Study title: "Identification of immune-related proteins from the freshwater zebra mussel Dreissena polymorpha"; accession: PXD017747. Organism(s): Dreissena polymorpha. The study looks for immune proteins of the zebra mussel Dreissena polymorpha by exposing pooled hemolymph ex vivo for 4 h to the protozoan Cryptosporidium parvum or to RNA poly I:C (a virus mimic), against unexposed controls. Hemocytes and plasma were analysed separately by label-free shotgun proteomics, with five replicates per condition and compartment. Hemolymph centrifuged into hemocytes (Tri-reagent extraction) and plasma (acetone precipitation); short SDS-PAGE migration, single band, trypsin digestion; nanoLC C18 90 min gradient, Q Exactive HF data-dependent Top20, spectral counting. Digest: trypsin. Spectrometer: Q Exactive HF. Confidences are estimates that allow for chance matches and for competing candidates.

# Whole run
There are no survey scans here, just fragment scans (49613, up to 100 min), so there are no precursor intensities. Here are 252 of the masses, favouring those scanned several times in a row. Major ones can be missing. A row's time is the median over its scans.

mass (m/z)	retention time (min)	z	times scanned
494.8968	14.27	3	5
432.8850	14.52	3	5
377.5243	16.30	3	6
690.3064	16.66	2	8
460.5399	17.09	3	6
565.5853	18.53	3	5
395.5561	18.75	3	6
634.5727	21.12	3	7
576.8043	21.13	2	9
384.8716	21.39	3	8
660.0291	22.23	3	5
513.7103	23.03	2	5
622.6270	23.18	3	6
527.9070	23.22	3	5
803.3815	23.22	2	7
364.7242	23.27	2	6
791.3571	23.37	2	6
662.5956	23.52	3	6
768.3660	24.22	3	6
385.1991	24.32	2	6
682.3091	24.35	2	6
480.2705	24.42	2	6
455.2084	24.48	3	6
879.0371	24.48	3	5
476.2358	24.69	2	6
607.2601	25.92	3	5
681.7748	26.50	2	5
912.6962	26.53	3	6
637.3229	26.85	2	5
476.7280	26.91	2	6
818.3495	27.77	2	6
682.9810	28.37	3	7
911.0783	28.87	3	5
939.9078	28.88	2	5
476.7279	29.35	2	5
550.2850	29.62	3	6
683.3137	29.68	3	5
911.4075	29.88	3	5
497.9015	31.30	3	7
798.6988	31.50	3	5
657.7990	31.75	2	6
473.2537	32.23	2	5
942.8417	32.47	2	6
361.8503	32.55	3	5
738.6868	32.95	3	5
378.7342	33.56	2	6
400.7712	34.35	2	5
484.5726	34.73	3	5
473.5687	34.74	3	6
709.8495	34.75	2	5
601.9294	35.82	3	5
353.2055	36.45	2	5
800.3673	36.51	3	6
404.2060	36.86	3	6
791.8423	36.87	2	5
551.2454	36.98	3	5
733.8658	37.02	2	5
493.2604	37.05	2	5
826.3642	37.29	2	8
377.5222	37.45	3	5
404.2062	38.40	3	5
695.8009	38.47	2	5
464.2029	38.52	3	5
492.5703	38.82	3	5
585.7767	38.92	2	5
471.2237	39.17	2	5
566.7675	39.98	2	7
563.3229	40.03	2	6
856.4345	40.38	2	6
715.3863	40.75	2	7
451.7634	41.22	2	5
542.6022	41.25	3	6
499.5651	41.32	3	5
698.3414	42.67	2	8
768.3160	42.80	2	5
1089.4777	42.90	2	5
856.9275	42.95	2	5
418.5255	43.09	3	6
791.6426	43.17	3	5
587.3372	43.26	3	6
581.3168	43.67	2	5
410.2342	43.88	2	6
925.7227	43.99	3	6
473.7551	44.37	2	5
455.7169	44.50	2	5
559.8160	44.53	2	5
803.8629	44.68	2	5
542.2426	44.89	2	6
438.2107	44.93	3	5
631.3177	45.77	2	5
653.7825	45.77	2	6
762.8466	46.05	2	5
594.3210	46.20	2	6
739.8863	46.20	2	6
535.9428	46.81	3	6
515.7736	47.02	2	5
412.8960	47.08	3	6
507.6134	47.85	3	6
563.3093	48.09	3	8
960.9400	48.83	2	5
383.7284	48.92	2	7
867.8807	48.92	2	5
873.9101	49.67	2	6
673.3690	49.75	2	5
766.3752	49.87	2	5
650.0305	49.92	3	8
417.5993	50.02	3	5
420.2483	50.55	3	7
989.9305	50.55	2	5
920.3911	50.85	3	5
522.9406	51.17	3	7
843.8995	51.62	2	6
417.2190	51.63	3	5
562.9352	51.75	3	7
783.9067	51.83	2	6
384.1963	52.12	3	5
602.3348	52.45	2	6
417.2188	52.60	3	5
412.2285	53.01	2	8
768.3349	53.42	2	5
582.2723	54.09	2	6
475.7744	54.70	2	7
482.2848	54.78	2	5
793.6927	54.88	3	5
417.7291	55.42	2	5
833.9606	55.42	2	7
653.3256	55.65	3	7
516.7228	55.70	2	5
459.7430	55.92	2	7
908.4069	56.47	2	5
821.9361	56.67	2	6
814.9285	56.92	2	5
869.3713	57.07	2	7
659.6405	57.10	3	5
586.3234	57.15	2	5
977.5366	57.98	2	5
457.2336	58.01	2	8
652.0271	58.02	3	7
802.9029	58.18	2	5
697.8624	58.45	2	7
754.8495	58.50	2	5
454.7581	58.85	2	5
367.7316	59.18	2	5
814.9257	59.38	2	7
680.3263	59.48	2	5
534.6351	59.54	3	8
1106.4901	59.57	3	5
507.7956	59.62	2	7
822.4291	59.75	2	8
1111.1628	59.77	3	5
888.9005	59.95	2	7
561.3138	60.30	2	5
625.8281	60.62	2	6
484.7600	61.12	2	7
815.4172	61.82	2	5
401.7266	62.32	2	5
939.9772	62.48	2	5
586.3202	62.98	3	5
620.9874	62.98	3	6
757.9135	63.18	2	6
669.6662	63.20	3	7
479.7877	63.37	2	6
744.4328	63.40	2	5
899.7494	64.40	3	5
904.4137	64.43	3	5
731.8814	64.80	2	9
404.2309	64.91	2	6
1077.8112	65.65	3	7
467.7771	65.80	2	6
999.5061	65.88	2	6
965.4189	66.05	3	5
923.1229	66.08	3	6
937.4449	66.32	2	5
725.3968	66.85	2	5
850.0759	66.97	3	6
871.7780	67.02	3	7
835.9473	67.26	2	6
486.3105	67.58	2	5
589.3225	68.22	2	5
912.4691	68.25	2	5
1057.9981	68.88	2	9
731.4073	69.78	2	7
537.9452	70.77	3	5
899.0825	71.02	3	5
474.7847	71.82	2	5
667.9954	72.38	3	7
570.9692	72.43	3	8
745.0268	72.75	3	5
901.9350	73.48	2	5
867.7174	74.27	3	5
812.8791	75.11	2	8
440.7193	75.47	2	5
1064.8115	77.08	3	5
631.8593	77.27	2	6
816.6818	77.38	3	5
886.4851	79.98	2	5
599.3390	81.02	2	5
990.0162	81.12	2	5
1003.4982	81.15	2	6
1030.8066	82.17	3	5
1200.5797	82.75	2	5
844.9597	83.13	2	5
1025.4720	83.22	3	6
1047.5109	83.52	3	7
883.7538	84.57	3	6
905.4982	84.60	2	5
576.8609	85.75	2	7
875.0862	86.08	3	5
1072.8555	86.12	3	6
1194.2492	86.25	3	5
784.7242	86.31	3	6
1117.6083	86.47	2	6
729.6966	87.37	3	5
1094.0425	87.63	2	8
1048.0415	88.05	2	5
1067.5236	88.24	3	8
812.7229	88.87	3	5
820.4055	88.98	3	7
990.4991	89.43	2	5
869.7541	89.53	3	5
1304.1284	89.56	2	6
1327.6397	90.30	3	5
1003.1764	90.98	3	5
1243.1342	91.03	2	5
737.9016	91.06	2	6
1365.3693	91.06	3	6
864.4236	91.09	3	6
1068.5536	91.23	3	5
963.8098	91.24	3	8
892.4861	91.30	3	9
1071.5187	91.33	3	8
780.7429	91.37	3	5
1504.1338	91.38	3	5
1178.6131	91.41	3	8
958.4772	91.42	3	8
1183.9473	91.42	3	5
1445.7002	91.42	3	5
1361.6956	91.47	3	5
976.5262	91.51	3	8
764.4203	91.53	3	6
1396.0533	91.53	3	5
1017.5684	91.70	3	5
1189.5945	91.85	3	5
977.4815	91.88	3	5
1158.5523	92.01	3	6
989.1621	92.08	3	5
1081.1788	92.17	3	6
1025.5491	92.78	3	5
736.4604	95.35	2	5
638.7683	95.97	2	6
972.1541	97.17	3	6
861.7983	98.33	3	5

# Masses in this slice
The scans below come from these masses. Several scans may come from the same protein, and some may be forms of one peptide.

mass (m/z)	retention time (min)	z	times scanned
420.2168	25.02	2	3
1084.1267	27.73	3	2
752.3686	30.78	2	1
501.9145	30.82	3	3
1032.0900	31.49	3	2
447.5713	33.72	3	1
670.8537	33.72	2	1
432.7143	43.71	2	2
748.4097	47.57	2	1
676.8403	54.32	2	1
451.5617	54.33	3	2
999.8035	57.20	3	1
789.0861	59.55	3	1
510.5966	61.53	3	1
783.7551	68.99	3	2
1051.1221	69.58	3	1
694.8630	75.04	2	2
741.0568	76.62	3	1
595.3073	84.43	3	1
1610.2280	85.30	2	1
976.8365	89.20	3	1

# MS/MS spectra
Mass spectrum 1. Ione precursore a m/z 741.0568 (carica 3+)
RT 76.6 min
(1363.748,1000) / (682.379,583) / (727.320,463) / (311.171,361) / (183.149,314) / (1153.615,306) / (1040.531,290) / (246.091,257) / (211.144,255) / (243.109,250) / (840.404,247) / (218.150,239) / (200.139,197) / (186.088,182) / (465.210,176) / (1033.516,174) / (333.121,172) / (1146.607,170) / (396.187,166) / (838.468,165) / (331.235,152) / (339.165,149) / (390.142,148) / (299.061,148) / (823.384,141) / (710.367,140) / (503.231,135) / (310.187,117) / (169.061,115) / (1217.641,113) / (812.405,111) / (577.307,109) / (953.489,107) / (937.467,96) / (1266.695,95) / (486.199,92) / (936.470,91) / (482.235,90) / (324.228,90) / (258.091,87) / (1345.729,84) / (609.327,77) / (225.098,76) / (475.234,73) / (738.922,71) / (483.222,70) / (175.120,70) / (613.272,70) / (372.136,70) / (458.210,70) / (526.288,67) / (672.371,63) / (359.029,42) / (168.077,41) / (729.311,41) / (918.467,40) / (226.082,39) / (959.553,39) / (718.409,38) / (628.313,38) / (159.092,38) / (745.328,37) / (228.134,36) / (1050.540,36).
Candidates:
#1 QGGLGSMNIPILSDKTYDIAK | 0.99
Protein: Thioredoxin peroxidase (DPMN_083120, A0A9D4BHY5)
Ions assigned: b2-H2O+ = 168.077 | b2-NH3+ = 169.061 | internal IP-CO = 183.149 | b2+ = 186.088 | y2-H2O+ = 200.139 | internal IP = 211.144 | y2+ = 218.150 | b3-H2O+ = 225.098 | b3-NH3+ = 226.082 | internal NI = 228.134 | b3+ = 243.109 | internal MN = 246.091 | internal IPI = 324.228 | y3+ = 331.235 | internal SMN = 333.121 | b4-NH3+ = 339.165 | internal GSMN = 390.142 | b5-NH3+ = 396.187 | b6-H2O+ = 482.235 | b6-NH3+ = 483.222 | internal PILSD = 526.288 | y10++ = 577.307 | y5+ = 609.327 | b7-H2O+ = 613.272 | y12++ = 682.379 | y6+ = 710.367 | b8-H2O+ = 727.320 | y13++ = 738.922 | b8+ = 745.328 | y7+ = 838.468 | b9-H2O+ = 840.404 | y8-NH3+ = 936.470 | b10-H2O+ = 937.467 | y8+ = 953.489 | y9+ = 1040.531 | b11-H2O+ = 1050.540 | y10+ = 1153.615 | y11+ = 1266.695 | y12-H2O+ = 1345.729 | y12+ = 1363.748

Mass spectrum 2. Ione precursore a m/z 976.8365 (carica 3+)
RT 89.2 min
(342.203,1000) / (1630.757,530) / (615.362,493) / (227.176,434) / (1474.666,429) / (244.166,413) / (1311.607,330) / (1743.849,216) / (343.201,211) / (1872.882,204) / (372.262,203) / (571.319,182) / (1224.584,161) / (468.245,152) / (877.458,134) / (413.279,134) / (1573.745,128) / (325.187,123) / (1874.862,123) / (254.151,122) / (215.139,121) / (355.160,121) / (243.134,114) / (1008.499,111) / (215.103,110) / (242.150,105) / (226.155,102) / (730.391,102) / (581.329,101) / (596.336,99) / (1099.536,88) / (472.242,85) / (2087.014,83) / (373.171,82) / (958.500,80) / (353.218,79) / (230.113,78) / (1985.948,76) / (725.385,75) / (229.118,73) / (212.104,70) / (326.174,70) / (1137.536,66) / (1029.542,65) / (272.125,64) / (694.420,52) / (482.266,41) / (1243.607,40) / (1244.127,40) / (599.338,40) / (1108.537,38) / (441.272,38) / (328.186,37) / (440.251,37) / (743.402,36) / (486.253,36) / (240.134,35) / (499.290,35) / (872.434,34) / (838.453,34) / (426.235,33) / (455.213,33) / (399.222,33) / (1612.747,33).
Candidates: unidentified

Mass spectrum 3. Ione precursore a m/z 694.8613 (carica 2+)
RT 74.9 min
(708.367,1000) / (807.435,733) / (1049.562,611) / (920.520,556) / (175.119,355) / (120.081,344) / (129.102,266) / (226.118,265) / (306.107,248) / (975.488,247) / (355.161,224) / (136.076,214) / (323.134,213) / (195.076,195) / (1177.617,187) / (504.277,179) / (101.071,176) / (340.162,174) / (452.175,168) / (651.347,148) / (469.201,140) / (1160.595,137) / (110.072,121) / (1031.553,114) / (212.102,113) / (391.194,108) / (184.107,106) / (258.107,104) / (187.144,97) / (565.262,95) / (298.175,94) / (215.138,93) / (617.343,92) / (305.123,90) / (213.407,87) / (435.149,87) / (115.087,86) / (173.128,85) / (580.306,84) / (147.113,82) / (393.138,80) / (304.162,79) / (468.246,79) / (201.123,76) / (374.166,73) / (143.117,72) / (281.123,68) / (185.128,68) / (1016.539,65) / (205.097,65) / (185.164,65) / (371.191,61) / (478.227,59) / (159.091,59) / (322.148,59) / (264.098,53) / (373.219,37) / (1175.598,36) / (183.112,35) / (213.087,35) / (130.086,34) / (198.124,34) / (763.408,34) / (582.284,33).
Candidates:
#1 NPQELVGFLSER | 0.99
Protein: Uncharacterized protein (DPMN_056120, A0A9D4CSU8)
Ions assigned: immonium Q = 101.071 | immonium F = 120.081 | internal LS-CO = 173.128 | y1+ = 175.119 | internal LS-H2O = 183.112 | a2+ = 184.107 | b2-NH3+ = 195.076 | internal PQ-CO = 198.124 | internal LS = 201.123 | internal GF = 205.097 | b2+ = 212.102 | internal PQ = 226.118 | internal QE = 258.107 | y2+ = 304.162 | b3-H2O+ = 322.148 | b3-NH3+ = 323.134 | b3+ = 340.162 | internal PQE = 355.161 | internal QEL = 371.191 | y3-NH3+ = 374.166 | y3+ = 391.194 | b4-NH3+ = 452.175 | internal PQEL = 468.246 | b4+ = 469.201 | y4+ = 504.277 | b5-NH3+ = 565.262 | y10-H2O++ = 580.306 | b5+ = 582.284 | y5+ = 651.347 | y6+ = 708.367 | y7+ = 807.435 | y8+ = 920.520 | y9-H2O+ = 1031.553 | y9+ = 1049.562 | y10-NH3+ = 1160.595 | y10+ = 1177.617

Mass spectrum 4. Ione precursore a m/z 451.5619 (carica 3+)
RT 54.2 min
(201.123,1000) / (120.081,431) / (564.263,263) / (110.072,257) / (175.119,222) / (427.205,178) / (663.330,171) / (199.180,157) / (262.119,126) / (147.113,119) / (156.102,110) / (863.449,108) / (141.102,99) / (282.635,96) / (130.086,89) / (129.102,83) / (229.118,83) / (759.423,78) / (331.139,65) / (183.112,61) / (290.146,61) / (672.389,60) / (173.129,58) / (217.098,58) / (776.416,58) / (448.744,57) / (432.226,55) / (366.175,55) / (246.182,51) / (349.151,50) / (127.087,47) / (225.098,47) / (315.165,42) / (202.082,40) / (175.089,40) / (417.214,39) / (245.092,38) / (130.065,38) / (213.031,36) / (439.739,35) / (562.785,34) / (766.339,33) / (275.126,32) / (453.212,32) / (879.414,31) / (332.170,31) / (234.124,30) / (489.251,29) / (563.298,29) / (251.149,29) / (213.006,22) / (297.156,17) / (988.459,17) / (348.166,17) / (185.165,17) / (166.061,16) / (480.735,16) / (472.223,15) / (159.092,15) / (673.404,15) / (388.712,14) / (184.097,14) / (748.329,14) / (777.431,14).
Candidates:
#1 DIFNSLVHHDR | 0.99
Protein: Alpha-1,4 glucan phosphorylase (DPMN_089197, A0A9D4KVI1)
Ions assigned: immonium H = 110.072 | immonium F = 120.081 | y1+ = 175.119 | a2+ = 201.123 | internal NS = 202.082 | b2+ = 229.118 | internal FN-CO = 234.124 | internal FN = 262.119 | internal HH = 275.126 | y4++ = 282.635 | y2+ = 290.146 | internal NSL-H2O = 297.156 | internal NSL = 315.165 | internal FNS-H2O = 331.139 | y5++ = 332.170 | internal FNS = 349.151 | y6++ = 388.712 | y3+ = 427.205 | y7++ = 432.226 | b4-H2O+ = 472.223 | y8-NH3++ = 480.735 | y8++ = 489.251 | y9++ = 562.785 | y4+ = 564.263 | y5+ = 663.330 | y6+ = 776.416 | y7+ = 863.449

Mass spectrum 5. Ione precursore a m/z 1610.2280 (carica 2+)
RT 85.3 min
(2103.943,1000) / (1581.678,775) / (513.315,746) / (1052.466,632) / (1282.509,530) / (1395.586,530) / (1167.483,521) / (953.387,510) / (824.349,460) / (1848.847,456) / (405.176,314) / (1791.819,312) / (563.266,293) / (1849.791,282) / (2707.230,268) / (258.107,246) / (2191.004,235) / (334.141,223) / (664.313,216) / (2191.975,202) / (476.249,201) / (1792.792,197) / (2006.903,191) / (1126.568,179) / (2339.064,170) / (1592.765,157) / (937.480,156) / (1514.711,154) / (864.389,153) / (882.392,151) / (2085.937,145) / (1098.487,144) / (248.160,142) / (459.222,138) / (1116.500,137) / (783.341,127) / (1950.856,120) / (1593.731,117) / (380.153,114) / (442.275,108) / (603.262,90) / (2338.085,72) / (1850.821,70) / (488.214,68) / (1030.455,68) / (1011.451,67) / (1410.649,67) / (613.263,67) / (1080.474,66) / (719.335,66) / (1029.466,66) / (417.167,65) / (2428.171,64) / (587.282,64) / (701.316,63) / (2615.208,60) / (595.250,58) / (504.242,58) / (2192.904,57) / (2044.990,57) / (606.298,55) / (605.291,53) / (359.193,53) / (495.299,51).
Candidates:
#1 FGEAVTGGYFSPGTGPIWLDDVEC(+57.02)TGEETK | 0.99
Protein: SRCR domain-containing protein (DPMN_026702, A0A9D4LTW9)
Ions assigned: y2+ = 248.160 | internal GEA = 258.107 | b3+ = 334.141 | y3-H2O+ = 359.193 | b4+ = 405.176 | a5+ = 476.249 | b5+ = 504.242 | y5+ = 563.266 | b6-H2O+ = 587.282 | b6+ = 605.291 | y6+ = 664.313 | b8-H2O+ = 701.316 | b8+ = 719.335 | y7+ = 824.349 | b9-H2O+ = 864.389 | b9+ = 882.392 | y8+ = 953.387 | b10-H2O+ = 1011.451 | b10+ = 1029.466 | y9+ = 1052.466 | b11-H2O+ = 1098.487 | b11+ = 1116.500 | y10+ = 1167.483 | y11+ = 1282.509 | y12+ = 1395.586 | b15-H2O+ = 1410.649 | y13+ = 1581.678 | y15+ = 1791.819 | y16+ = 1848.847 | y18+ = 2006.903 | y19-H2O+ = 2085.937 | y19+ = 2103.943 | y20+ = 2191.004 | y21+ = 2338.085 | y24+ = 2615.208

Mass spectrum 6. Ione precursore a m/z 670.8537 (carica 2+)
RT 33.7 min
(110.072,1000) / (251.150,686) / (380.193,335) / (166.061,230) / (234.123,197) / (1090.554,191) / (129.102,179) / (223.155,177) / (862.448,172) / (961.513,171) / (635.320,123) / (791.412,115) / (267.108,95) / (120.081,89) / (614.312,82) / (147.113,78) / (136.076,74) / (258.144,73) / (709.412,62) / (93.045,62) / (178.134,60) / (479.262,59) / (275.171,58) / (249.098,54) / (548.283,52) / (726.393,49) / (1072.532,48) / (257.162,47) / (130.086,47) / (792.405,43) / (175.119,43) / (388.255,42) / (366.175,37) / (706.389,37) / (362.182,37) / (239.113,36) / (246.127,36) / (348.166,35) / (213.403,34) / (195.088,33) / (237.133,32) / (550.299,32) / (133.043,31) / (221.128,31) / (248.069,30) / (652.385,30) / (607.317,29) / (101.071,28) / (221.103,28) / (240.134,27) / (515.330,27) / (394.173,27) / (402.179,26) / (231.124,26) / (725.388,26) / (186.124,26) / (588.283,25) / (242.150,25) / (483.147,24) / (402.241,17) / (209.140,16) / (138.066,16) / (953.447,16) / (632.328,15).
Candidates:
#1 LHEVAGVSC(+57.02)LQK | 0.99
Protein: SRCR domain-containing protein (DPMN_026702, A0A9D4LTW9)
Ions assigned: immonium Q = 101.071 | immonium H = 110.072 | y1-H2O+ = 129.102 | y1-NH3+ = 130.086 | immonium C(cam) = 133.043 | y1+ = 147.113 | a2+ = 223.155 | internal HE-CO = 239.113 | internal LQ = 242.150 | internal SC(+57.02) = 248.069 | internal HE-H2O = 249.098 | b2+ = 251.150 | y2-H2O+ = 257.162 | y2-NH3+ = 258.144 | internal HE = 267.108 | y2+ = 275.171 | internal HEV-H2O = 348.166 | b3-H2O+ = 362.182 | internal HEV = 366.175 | b3+ = 380.193 | y3+ = 388.255 | internal C(+57.02)LQ = 402.179 | b4+ = 479.262 | y4+ = 548.283 | b5+ = 550.299 | b6+ = 607.317 | y11++ = 614.312 | y5+ = 635.320 | b7+ = 706.389 | y7+ = 791.412 | y8+ = 862.448 | b9+ = 953.447 | y9+ = 961.513 | y10-H2O+ = 1072.532 | y10+ = 1090.554

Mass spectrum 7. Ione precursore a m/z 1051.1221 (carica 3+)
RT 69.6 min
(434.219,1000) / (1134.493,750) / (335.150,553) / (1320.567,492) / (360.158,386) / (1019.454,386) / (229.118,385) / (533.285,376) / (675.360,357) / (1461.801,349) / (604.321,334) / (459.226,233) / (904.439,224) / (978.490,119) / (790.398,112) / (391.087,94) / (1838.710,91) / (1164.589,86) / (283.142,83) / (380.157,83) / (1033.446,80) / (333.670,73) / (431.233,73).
Candidates:
#1 VEMVVNNQQGTIC(+57.02)DDQWDDNDAAVVC(+57.02)R | 0.99
Protein: SRCR domain-containing protein (DPMN_026702, A0A9D4LTW9)
Ions assigned: b2+ = 229.118 | y2+ = 335.150 | b3+ = 360.158 | a4+ = 431.233 | y3+ = 434.219 | b4+ = 459.226 | y4+ = 533.285 | y5+ = 604.321 | y6+ = 675.360 | y7+ = 790.398 | y8+ = 904.439 | y9+ = 1019.454 | y10+ = 1134.493 | y11+ = 1320.567 | y15+ = 1838.710

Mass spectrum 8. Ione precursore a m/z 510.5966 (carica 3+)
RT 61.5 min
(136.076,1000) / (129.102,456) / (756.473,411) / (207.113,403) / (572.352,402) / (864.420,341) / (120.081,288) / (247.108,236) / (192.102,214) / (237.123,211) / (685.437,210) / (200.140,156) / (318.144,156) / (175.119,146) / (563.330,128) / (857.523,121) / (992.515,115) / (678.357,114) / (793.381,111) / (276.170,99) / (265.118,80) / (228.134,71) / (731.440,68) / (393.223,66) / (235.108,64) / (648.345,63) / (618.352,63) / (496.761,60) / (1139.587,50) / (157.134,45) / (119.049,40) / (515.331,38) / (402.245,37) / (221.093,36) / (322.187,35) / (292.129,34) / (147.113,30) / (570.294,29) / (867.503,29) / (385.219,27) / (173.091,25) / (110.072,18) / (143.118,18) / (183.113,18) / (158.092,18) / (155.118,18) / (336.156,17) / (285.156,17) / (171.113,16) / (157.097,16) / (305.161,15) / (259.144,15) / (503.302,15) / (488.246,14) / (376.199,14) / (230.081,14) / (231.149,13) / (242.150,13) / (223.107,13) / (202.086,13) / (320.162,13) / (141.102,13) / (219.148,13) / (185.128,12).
Candidates:
#1 AYGVFKADDGLAFR | 0.99
Protein: Thioredoxin peroxidase (DPMN_083120, A0A9D4BHY5)
Ions assigned: immonium F = 120.081 | internal GV-CO = 129.102 | immonium Y = 136.076 | internal GL-CO = 143.118 | internal GV = 157.097 | internal LA-CO = 157.134 | y1-NH3+ = 158.092 | internal GL = 171.113 | y1+ = 175.119 | internal LA = 185.128 | internal KA = 200.140 | a2+ = 207.113 | internal YG = 221.093 | b2+ = 235.108 | internal GLA = 242.150 | internal FK = 276.170 | b3+ = 292.129 | y2-NH3+ = 305.161 | internal YGV = 320.162 | y2+ = 322.187 | y3-NH3+ = 376.199 | y3+ = 393.223 | y9-NH3++ = 488.246 | y9++ = 496.761 | y5+ = 563.330 | y10++ = 570.294 | y12++ = 648.345 | y6+ = 678.357 | y7+ = 793.381 | y8+ = 864.420 | y9+ = 992.515 | y10+ = 1139.587

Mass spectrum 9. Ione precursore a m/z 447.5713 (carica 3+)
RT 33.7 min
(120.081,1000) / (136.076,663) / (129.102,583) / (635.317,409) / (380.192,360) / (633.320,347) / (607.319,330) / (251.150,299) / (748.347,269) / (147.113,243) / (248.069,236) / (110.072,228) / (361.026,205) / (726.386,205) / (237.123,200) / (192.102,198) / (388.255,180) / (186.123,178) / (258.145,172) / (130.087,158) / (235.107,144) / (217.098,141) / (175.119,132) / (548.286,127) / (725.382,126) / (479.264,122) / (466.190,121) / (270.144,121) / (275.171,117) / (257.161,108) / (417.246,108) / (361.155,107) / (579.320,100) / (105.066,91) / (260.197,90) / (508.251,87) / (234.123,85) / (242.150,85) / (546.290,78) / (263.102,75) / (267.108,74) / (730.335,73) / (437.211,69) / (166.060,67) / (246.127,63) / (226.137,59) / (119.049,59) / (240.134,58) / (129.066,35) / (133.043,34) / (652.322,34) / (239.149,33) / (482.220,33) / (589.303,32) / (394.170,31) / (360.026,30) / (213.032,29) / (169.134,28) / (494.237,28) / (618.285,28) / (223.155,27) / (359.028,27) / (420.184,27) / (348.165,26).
The same neutral mass as scan 6, at another charge and at about the same time. Shared peaks include scan 6's b3+, b4+, b6+, y1+, y2+, y3+, y4+ and y5+.
Candidates:
#1 LHEVAGVSC(+57.02)LQK | 0.99
Protein: SRCR domain-containing protein (DPMN_026702, A0A9D4LTW9)
Ions assigned: immonium H = 110.072 | y1-H2O+ = 129.102 | y1-NH3+ = 130.087 | immonium C(cam) = 133.043 | y1+ = 147.113 | a2+ = 223.155 | b4++ = 240.134 | b2+ = 251.150 | y2-H2O+ = 257.161 | y2-NH3+ = 258.145 | y2+ = 275.171 | internal SC(+57.02)L = 361.155 | b3+ = 380.192 | y3+ = 388.255 | internal HEVA = 437.211 | b4+ = 479.264 | y4+ = 548.286 | a6+ = 579.320 | b6-H2O+ = 589.303 | b6+ = 607.319 | y5-NH3+ = 618.285 | y5+ = 635.317
Apparently also in the isolation window: FDSELER, 2+, precursor 448.21. Ions: y1+ = 175.119 | b2+ = 263.102 | y3+ = 417.246 | y4+ = 546.290 | y5+ = 633.320 | y6+ = 748.347

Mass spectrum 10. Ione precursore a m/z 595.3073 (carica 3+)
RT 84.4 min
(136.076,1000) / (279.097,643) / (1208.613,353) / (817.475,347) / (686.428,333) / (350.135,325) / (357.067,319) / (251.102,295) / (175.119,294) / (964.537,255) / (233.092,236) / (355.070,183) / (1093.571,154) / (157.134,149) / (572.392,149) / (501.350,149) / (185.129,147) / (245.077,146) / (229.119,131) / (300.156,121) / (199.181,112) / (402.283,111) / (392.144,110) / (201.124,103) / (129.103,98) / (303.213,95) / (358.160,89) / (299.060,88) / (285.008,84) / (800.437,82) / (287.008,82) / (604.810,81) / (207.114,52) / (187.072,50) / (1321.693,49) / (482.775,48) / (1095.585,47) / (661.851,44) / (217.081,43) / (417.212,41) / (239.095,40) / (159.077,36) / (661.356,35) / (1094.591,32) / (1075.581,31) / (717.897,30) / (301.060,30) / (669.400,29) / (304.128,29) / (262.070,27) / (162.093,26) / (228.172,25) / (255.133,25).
Candidates:
#1 YDALIDEFMNAVVKR | 0.99
Protein: Malic enzyme (DPMN_050770, A0A9D4CI71)
Ions assigned: immonium Y = 136.076 | internal AL-CO = 157.134 | internal DA-CO = 159.077 | y1+ = 175.119 | internal AL = 185.129 | internal DA = 187.072 | internal ID-CO = 201.124 | internal DE-CO = 217.081 | internal VK = 228.172 | internal ID = 229.119 | internal DE = 245.077 | a2+ = 251.102 | b2+ = 279.097 | internal DAL = 300.156 | y2+ = 303.213 | b3+ = 350.135 | internal IDE = 358.160 | internal DEF = 392.144 | y3+ = 402.283 | y8++ = 482.775 | y4+ = 501.350 | y5+ = 572.392 | y10++ = 604.810 | y11++ = 661.356 | y6-NH3+ = 669.400 | y6+ = 686.428 | y12++ = 717.897 | y7-NH3+ = 800.437 | y7+ = 817.475 | y8+ = 964.537 | y9-H2O+ = 1075.581 | y9+ = 1093.571 | y10+ = 1208.613 | y11+ = 1321.693

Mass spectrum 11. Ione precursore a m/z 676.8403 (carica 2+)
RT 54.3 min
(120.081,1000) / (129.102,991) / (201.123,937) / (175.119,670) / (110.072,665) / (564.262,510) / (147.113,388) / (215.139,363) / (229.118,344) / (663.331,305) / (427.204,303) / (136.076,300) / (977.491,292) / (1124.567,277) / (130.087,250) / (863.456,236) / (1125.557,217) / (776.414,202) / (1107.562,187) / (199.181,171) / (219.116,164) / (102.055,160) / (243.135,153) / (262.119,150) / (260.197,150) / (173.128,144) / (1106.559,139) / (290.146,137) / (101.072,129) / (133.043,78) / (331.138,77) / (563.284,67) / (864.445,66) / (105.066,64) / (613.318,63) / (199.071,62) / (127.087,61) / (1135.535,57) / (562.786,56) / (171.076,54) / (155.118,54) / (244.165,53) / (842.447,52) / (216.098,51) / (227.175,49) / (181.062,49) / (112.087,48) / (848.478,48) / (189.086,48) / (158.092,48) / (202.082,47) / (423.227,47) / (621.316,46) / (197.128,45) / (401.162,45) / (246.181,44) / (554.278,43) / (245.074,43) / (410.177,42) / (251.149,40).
The same neutral mass as scan 4, at another charge and at about the same time. Recurring here: that scan's y1+, y2+, y3+, y4+, y5+, y6+, y7+ and y9++.
Candidates:
#1 DIFNSLVHHDR | 0.99
Protein: Alpha-1,4 glucan phosphorylase (DPMN_089197, A0A9D4KVI1)
Ions assigned: immonium H = 110.072 | immonium R-NH3 = 112.087 | immonium F = 120.081 | y1-NH3+ = 158.092 | y1+ = 175.119 | a2+ = 201.123 | internal NS = 202.082 | b2+ = 229.118 | internal FN = 262.119 | y2+ = 290.146 | y3-NH3+ = 410.177 | y3+ = 427.204 | y9++ = 562.786 | y9++ M+1 = 563.284 | y4+ = 564.262 | y5+ = 663.331 | y6+ = 776.414 | y7+ = 863.456 | y8+ = 977.491 | y9+ = 1124.567

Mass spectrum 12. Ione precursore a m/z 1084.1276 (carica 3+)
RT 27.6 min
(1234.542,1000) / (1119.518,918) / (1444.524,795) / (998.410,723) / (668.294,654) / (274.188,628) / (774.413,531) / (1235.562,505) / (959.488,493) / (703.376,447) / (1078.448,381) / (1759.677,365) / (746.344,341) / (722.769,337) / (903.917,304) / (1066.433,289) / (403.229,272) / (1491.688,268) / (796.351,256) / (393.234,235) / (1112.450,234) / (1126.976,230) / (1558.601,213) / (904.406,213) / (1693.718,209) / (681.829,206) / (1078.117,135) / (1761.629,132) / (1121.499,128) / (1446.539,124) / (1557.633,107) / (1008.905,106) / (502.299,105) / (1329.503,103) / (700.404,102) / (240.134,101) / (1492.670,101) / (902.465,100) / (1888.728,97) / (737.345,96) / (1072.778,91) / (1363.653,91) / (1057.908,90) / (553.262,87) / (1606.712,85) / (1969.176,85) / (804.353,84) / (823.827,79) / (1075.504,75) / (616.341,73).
Candidates:
#1 RHVC(+57.02)DQSDNC(+57.02)GDLSDEKDC(+57.02)GQASNVEVR | 0.99
Protein: SRCR domain-containing protein (DPMN_026702, A0A9D4LTW9)
Ions assigned: y2+ = 274.188 | b3+ = 393.234 | y3+ = 403.229 | y4+ = 502.299 | b4+ = 553.262 | y5+ = 616.341 | b5+ = 668.294 | y12++ = 681.829 | y6+ = 703.376 | b12++ = 722.769 | y13-H2O++ = 737.345 | y13++ = 746.344 | y7+ = 774.413 | b6+ = 796.351 | y8+ = 902.465 | y16++ = 903.917 | y9+ = 959.488 | b8+ = 998.410 | b17++ = 1008.905 | b18-NH3++ = 1057.908 | b18++ = 1066.433 | p-H2O+++ = 1078.117 | p-NH3+++ = 1078.448 | b9+ = 1112.450 | y10+ = 1119.518 | y20++ = 1126.976 | y11+ = 1234.542 | b11+ = 1329.503 | b12+ = 1444.524 | y13+ = 1491.688 | b13+ = 1557.633 | y14+ = 1606.712 | y15+ = 1693.718 | b15+ = 1759.677 | b16+ = 1888.728

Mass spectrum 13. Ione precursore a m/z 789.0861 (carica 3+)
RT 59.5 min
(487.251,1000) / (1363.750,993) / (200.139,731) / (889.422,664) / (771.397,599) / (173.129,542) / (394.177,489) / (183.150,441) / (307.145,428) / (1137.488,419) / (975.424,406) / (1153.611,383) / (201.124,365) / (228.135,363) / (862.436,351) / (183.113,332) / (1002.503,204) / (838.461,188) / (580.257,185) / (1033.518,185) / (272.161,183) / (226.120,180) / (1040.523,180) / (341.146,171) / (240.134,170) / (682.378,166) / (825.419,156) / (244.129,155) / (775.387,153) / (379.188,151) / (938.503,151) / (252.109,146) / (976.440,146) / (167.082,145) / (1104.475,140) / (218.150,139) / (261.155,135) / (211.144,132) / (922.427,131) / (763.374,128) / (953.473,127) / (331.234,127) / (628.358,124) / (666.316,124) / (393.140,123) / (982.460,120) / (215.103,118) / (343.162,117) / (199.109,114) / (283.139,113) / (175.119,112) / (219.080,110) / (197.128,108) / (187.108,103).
Relative to scan 1, the neutral mass is about 144.09 Da heavier. The peaks in common include that scan's y2+, y3+, y7+, y9+, y10+, y12+ and y12++. Shifted by that mass: scan 1's b8+ to 889.422 (b9+ here).
Candidates:
#1 KQGGLGSM(+15.99)NIPILSDKTYDIAK | 0.90
Protein: Thioredoxin peroxidase (DPMN_083120, A0A9D4BHY5)
Ions assigned: y2-H2O+ = 200.139 | y2-NH3+ = 201.124 | y2+ = 218.150 | internal GGL = 228.135 | b2-NH3+ = 240.134 | y3+ = 331.234 | b8-H2O++ = 379.188 | y12++ = 682.378 | b9-CH4SO+ = 825.419 | y7+ = 838.461 | b9+ = 889.422 | b10-CH4SO+ = 938.503 | b10+ = 1002.503 | y9+ = 1040.523 | y10+ = 1153.611 | y12+ = 1363.750

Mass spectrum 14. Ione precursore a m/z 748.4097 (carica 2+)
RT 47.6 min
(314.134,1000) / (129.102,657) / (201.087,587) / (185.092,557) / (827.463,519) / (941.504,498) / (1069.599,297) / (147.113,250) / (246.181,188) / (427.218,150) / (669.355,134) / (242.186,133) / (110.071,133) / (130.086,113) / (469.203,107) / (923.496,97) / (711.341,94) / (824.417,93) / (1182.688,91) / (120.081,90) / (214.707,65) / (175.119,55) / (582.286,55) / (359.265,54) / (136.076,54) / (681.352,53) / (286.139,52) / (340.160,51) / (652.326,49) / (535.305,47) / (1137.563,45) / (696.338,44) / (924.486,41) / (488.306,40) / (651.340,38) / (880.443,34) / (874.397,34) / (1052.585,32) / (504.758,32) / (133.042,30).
Candidates:
#1 (+42.01)-AAEIKNPNQELVK | 0.99
Protein: Mitogen-activated protein kinase (DPMN_007746, A0A9D4MWR7)
Ions assigned: y1-H2O+ = 129.102 | y1-NH3+ = 130.086 | y1+ = 147.113 | b2+ = 185.092 | internal AE = 201.087 | internal IK = 242.186 | y2+ = 246.181 | a3+ = 286.139 | b3+ = 314.134 | internal PNQ = 340.160 | y3+ = 359.265 | b4+ = 427.218 | internal PNQE = 469.203 | y4+ = 488.306 | b9++ = 504.758 | y9++ = 535.305 | internal PNQEL = 582.286 | b6-H2O+ = 651.340 | b6-NH3+ = 652.326 | b6+ = 669.355 | internal PNQELV = 681.352 | y7+ = 827.463 | b8+ = 880.443 | y8-H2O+ = 923.496 | y8-NH3+ = 924.486 | y8+ = 941.504 | y9+ = 1069.599 | b10+ = 1137.563 | y10+ = 1182.688

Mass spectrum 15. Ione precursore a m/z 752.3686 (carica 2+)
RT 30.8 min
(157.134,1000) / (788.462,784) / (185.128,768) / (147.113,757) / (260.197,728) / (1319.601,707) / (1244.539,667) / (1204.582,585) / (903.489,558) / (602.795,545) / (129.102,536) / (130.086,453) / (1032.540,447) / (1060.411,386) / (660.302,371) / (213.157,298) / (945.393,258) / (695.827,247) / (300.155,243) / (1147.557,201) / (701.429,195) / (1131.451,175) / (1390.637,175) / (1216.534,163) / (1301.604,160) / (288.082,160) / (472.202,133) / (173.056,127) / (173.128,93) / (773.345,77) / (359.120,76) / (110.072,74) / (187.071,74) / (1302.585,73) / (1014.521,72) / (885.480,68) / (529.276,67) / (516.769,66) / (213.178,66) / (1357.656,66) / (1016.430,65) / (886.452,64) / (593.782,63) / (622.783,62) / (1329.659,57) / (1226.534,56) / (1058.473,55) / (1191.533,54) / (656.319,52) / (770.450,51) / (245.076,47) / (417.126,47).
Candidates:
#1 LADGDEDSGRVEIK | 0.99
Protein: SRCR domain-containing protein (DPMN_026702, A0A9D4LTW9)
Ions assigned: y1-H2O+ = 129.102 | y1-NH3+ = 130.086 | y1+ = 147.113 | a2+ = 157.134 | internal DG = 173.056 | b2+ = 185.128 | internal AD = 187.071 | internal DE = 245.076 | y2+ = 260.197 | internal DGD = 288.082 | b3+ = 300.155 | internal ADGD = 359.120 | internal DGDE = 417.126 | b5+ = 472.202 | y9++ = 516.769 | y11-H2O++ = 593.782 | y11++ = 602.795 | y12++ = 660.302 | y13++ = 695.827 | y6+ = 701.429 | y7-H2O+ = 770.450 | y7+ = 788.462 | y8-H2O+ = 885.480 | y8+ = 903.489 | y9-H2O+ = 1014.521 | b10+ = 1016.430 | y9+ = 1032.540 | y10+ = 1147.557 | y11+ = 1204.582 | b12-H2O+ = 1226.534 | b12+ = 1244.539 | y12-H2O+ = 1301.604 | y12-NH3+ = 1302.585 | y12+ = 1319.601 | y13+ = 1390.637

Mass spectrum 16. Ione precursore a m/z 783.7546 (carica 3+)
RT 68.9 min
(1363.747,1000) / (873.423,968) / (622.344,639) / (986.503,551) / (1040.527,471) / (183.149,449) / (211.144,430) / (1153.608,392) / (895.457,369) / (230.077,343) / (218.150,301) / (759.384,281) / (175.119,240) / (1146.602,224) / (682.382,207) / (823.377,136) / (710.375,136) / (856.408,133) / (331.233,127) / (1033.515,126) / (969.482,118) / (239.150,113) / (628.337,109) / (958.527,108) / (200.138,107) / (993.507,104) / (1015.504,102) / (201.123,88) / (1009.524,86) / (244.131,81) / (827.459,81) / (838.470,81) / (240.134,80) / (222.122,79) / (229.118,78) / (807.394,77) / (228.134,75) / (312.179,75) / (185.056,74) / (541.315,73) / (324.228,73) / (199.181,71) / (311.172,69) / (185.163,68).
Compared with scan 13, the neutral mass is about 15.99 Da lighter. Shared peaks include that scan's y2+, y3+, y7+, y9+, y10+, y12+ and y12++. Moved by the same mass: that scan's b9+ to 873.423, b10+ to 986.503.
Candidates:
#1 KQGGLGSMNIPILSDKTYDIAK | 0.99
Protein: Thioredoxin peroxidase (DPMN_083120, A0A9D4BHY5)
Ions assigned: internal IP-CO = 183.149 | y2-H2O+ = 200.138 | y2-NH3+ = 201.123 | internal IP = 211.144 | y2+ = 218.150 | internal NI = 228.134 | internal DI = 229.118 | b2-H2O+ = 239.150 | b2-NH3+ = 240.134 | internal DK = 244.131 | internal IPI = 324.228 | y3+ = 331.233 | b6+ = 541.315 | b7+ = 628.337 | y12++ = 682.382 | y6+ = 710.375 | b8+ = 759.384 | y7+ = 838.470 | b9-NH3+ = 856.408 | b9+ = 873.423 | b10-NH3+ = 969.482 | b10+ = 986.503 | y19-H2O++ = 1009.524 | y9+ = 1040.527 | y10+ = 1153.608 | y12+ = 1363.747

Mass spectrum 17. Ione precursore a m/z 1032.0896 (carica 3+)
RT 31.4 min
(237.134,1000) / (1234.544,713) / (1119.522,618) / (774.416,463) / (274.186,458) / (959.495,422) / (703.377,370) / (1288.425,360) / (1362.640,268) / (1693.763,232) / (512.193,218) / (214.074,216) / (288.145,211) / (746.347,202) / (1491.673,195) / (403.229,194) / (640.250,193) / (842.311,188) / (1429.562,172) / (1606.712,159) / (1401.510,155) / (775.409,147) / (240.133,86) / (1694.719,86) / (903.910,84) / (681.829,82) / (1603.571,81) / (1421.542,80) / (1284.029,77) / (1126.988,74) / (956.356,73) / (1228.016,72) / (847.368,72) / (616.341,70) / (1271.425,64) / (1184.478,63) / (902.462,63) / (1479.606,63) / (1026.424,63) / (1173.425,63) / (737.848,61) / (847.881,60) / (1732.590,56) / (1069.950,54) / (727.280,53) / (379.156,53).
Relative to scan 12, the neutral mass is about 156.11 Da lighter. The peaks in common include scan 12's y10+, y11+, y12++, y13+, y13++, y14+, y16++ and y20++. Moved by the same mass: that scan's b6+ to 640.250 (b5+ here), b8+ to 842.311 (b7+ here), b9+ to 956.356 (b8+ here), b12+ to 1288.425 (b11+ here), b13+ to 1401.510 (b12+ here).
Candidates:
#1 HVC(+57.02)DQSDNC(+57.02)GDLSDEKDC(+57.02)GQASNVEVR | 0.99
Protein: SRCR domain-containing protein (DPMN_026702, A0A9D4LTW9)
Ions assigned: b2+ = 237.134 | y2+ = 274.186 | b3-H2O+ = 379.156 | y3+ = 403.229 | b4+ = 512.193 | y5+ = 616.341 | b5+ = 640.250 | y12++ = 681.829 | y6+ = 703.377 | b6+ = 727.280 | y13-NH3++ = 737.848 | y13++ = 746.347 | y7+ = 774.416 | b7+ = 842.311 | y15++ = 847.368 | y8+ = 902.462 | y16++ = 903.910 | b8+ = 956.356 | y9+ = 959.495 | p-NH3+++ = 1026.424 | y19++ = 1069.950 | y10+ = 1119.522 | y20++ = 1126.988 | b10+ = 1173.425 | y21++ = 1184.478 | y22++ = 1228.016 | y11+ = 1234.544 | b11-NH3+ = 1271.425 | b11+ = 1288.425 | y12+ = 1362.640 | b12+ = 1401.510 | y25++ = 1429.562 | y13+ = 1491.673 | b14+ = 1603.571 | y14+ = 1606.712 | y15+ = 1693.763 | b15+ = 1732.590

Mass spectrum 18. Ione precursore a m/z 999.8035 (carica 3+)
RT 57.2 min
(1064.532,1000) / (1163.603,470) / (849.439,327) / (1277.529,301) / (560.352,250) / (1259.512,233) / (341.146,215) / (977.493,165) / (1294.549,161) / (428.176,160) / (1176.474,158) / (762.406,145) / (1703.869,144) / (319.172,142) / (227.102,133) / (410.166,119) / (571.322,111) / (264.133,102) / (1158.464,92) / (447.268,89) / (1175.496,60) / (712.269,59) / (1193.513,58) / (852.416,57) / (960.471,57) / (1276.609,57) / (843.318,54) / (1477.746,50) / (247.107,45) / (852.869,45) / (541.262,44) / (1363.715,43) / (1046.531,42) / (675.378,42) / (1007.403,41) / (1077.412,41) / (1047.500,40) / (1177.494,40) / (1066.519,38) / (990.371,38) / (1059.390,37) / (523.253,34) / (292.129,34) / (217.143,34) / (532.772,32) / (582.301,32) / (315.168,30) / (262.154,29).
Candidates:
#1 ENTLFRNMAAHDLGC(+57.02)GAGGGTNSEEIFK picked at isotope +1 | 0.30
Ions assigned: y10++ = 541.262

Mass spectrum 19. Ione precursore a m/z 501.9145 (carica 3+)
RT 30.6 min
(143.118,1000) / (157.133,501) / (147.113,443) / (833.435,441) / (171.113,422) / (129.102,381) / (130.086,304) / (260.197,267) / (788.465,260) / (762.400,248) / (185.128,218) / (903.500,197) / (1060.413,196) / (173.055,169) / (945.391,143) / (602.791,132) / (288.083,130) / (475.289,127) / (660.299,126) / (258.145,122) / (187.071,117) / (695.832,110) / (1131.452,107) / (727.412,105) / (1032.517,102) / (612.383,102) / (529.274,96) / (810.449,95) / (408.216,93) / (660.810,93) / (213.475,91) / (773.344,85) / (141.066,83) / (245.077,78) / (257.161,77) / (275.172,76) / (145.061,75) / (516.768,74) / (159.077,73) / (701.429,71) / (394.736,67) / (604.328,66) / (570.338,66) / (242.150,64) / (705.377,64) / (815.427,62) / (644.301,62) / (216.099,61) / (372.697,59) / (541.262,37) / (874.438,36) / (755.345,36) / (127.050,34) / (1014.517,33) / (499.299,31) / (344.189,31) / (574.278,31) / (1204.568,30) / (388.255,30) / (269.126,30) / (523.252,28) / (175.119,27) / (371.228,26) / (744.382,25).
The same neutral mass as scan 15, in a different charge state and at about the same time. Shared peaks include scan 15's y7+, y8+, y9+, y9++, y11+, y11++, y12++ and y13++.
Candidates:
#1 LADGDEDSGRVEIK | 0.99
Protein: SRCR domain-containing protein (DPMN_026702, A0A9D4LTW9)
Ions assigned: y1-H2O+ = 129.102 | y1-NH3+ = 130.086 | y1+ = 147.113 | a2+ = 157.133 | b2+ = 185.128 | y2+ = 260.197 | internal DGD = 288.083 | y3-H2O+ = 371.228 | y7++ = 394.736 | y9++ = 516.768 | y10++ = 574.278 | y11++ = 602.791 | y12++ = 660.299 | y13++ = 695.832 | y6+ = 701.429 | y7+ = 788.465 | y8+ = 903.500 | y9-H2O+ = 1014.517 | y9+ = 1032.517 | y11+ = 1204.568

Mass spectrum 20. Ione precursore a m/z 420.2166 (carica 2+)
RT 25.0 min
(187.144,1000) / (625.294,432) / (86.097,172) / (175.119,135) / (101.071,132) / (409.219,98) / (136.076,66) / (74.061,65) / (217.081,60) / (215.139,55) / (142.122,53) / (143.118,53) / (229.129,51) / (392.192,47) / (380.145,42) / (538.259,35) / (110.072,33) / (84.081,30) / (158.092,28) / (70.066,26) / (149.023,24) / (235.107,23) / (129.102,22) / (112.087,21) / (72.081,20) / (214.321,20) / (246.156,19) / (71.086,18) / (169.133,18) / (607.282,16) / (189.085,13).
Candidates:
#1 TISEYAR | 0.99
Protein: Alpha-1,4 glucan phosphorylase (DPMN_089197, A0A9D4KVI1)
Ions assigned: a1+ = 74.061 | immonium L/I = 86.097 | immonium R-NH3 = 112.087 | immonium Y = 136.076 | y1-NH3+ = 158.092 | y1+ = 175.119 | a2+ = 187.144 | internal SE-CO = 189.085 | b2+ = 215.139 | internal SE = 217.081 | y2-NH3+ = 229.129 | internal YA = 235.107 | y2+ = 246.156 | internal SEY = 380.145 | y3-NH3+ = 392.192 | y3+ = 409.219 | y4+ = 538.259 | y5-H2O+ = 607.282 | y5+ = 625.294

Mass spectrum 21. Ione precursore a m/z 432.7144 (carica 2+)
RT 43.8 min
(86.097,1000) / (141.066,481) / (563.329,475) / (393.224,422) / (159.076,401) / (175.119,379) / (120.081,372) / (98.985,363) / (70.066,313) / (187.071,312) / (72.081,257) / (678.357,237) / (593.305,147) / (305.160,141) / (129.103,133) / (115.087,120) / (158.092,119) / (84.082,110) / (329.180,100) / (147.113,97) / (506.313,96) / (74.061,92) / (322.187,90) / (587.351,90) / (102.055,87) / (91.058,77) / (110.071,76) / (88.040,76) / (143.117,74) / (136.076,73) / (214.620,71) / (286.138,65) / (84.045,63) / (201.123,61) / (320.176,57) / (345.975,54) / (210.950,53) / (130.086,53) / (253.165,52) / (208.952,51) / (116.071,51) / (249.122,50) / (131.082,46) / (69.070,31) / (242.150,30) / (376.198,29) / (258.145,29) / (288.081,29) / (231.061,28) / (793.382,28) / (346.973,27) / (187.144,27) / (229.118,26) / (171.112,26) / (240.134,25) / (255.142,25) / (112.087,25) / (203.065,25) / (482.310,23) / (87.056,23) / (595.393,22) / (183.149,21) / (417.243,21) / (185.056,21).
Against scan 8, this peptide measures about 665.35 Da lighter. Shared peaks include scan 8's y1+, y2+, y3+, y5+, y6+ and y7+.
Candidates:
#1 ADDGLAFR | 0.99
Protein: Thioredoxin peroxidase (DPMN_083120, A0A9D4BHY5)
Ions assigned: immonium L/I = 86.097 | immonium D = 88.040 | immonium R-NH3 = 112.087 | immonium F = 120.081 | internal GL-CO = 143.117 | y1-NH3+ = 158.092 | a2+ = 159.076 | internal GL = 171.112 | y1+ = 175.119 | b2+ = 187.071 | internal DD-CO = 203.065 | internal DD = 231.061 | internal GLA = 242.150 | internal DGL = 286.138 | internal DDG = 288.081 | y2-NH3+ = 305.160 | y2+ = 322.187 | y3-NH3+ = 376.198 | y3+ = 393.224 | y4+ = 506.313 | y5+ = 563.329 | y6+ = 678.357 | y7+ = 793.382

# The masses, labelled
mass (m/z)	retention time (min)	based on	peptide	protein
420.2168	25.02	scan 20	TISEYAR	Alpha-1,4 glucan phosphorylase (A0A9D4KVI1)
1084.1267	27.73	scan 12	RHVC(+57.02)DQSDNC(+57.02)GDLSDEKDC(+57.02)GQASNVEVR	SRCR domain-containing protein (A0A9D4LTW9)
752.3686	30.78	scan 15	LADGDEDSGRVEIK	SRCR domain-containing protein (A0A9D4LTW9)
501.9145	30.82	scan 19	LADGDEDSGRVEIK	SRCR domain-containing protein (A0A9D4LTW9)
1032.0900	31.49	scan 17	HVC(+57.02)DQSDNC(+57.02)GDLSDEKDC(+57.02)GQASNVEVR	SRCR domain-containing protein (A0A9D4LTW9)
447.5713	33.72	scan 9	LHEVAGVSC(+57.02)LQK	SRCR domain-containing protein (A0A9D4LTW9)
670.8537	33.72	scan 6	LHEVAGVSC(+57.02)LQK	SRCR domain-containing protein (A0A9D4LTW9)
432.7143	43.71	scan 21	ADDGLAFR	Thioredoxin peroxidase (A0A9D4BHY5)
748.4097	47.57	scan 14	(+42.01)-AAEIKNPNQELVK	Mitogen-activated protein kinase (A0A9D4MWR7)
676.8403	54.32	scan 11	DIFNSLVHHDR	Alpha-1,4 glucan phosphorylase (A0A9D4KVI1)
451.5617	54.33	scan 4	DIFNSLVHHDR	Alpha-1,4 glucan phosphorylase (A0A9D4KVI1)
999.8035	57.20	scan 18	ENTLFRNMAAHDLGC(+57.02)GAGGGTNSEEIFK picked at isotope +1 (only a guess)	-
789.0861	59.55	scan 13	KQGGLGSM(+15.99)NIPILSDKTYDIAK	Thioredoxin peroxidase (A0A9D4BHY5)
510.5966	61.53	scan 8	AYGVFKADDGLAFR	Thioredoxin peroxidase (A0A9D4BHY5)
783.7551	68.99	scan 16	KQGGLGSMNIPILSDKTYDIAK	Thioredoxin peroxidase (A0A9D4BHY5)
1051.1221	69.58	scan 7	VEMVVNNQQGTIC(+57.02)DDQWDDNDAAVVC(+57.02)R	SRCR domain-containing protein (A0A9D4LTW9)
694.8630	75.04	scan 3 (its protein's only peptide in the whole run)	NPQELVGFLSER	Uncharacterized protein (A0A9D4CSU8) (rests on one peptide)
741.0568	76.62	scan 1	QGGLGSMNIPILSDKTYDIAK	Thioredoxin peroxidase (A0A9D4BHY5)
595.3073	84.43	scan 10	YDALIDEFMNAVVKR	Malic enzyme (A0A9D4CI71)
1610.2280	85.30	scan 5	FGEAVTGGYFSPGTGPIWLDDVEC(+57.02)TGEETK	SRCR domain-containing protein (A0A9D4LTW9)
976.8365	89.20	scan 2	not assigned	-

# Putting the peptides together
- Scans 1, 8, 13, 16 and 21: 4 peptides of Thioredoxin peroxidase (DPMN_083120, A0A9D4BHY5). These scans cover residues 92-127 of its 198 residues.
- Scans 4, 11 and 20: 2 peptides of Alpha-1,4 glucan phosphorylase (DPMN_089197, A0A9D4KVI1). These scans cover residues 680-690 and 736-742 of its 774 residues.
- Scans 5, 6, 7, 9, 12, 15, 17 and 19: 6 peptides of SRCR domain-containing protein (DPMN_026702, A0A9D4LTW9). These scans cover residues 21-62, 138-149, 244-273 and 331-357 of its 406 residues.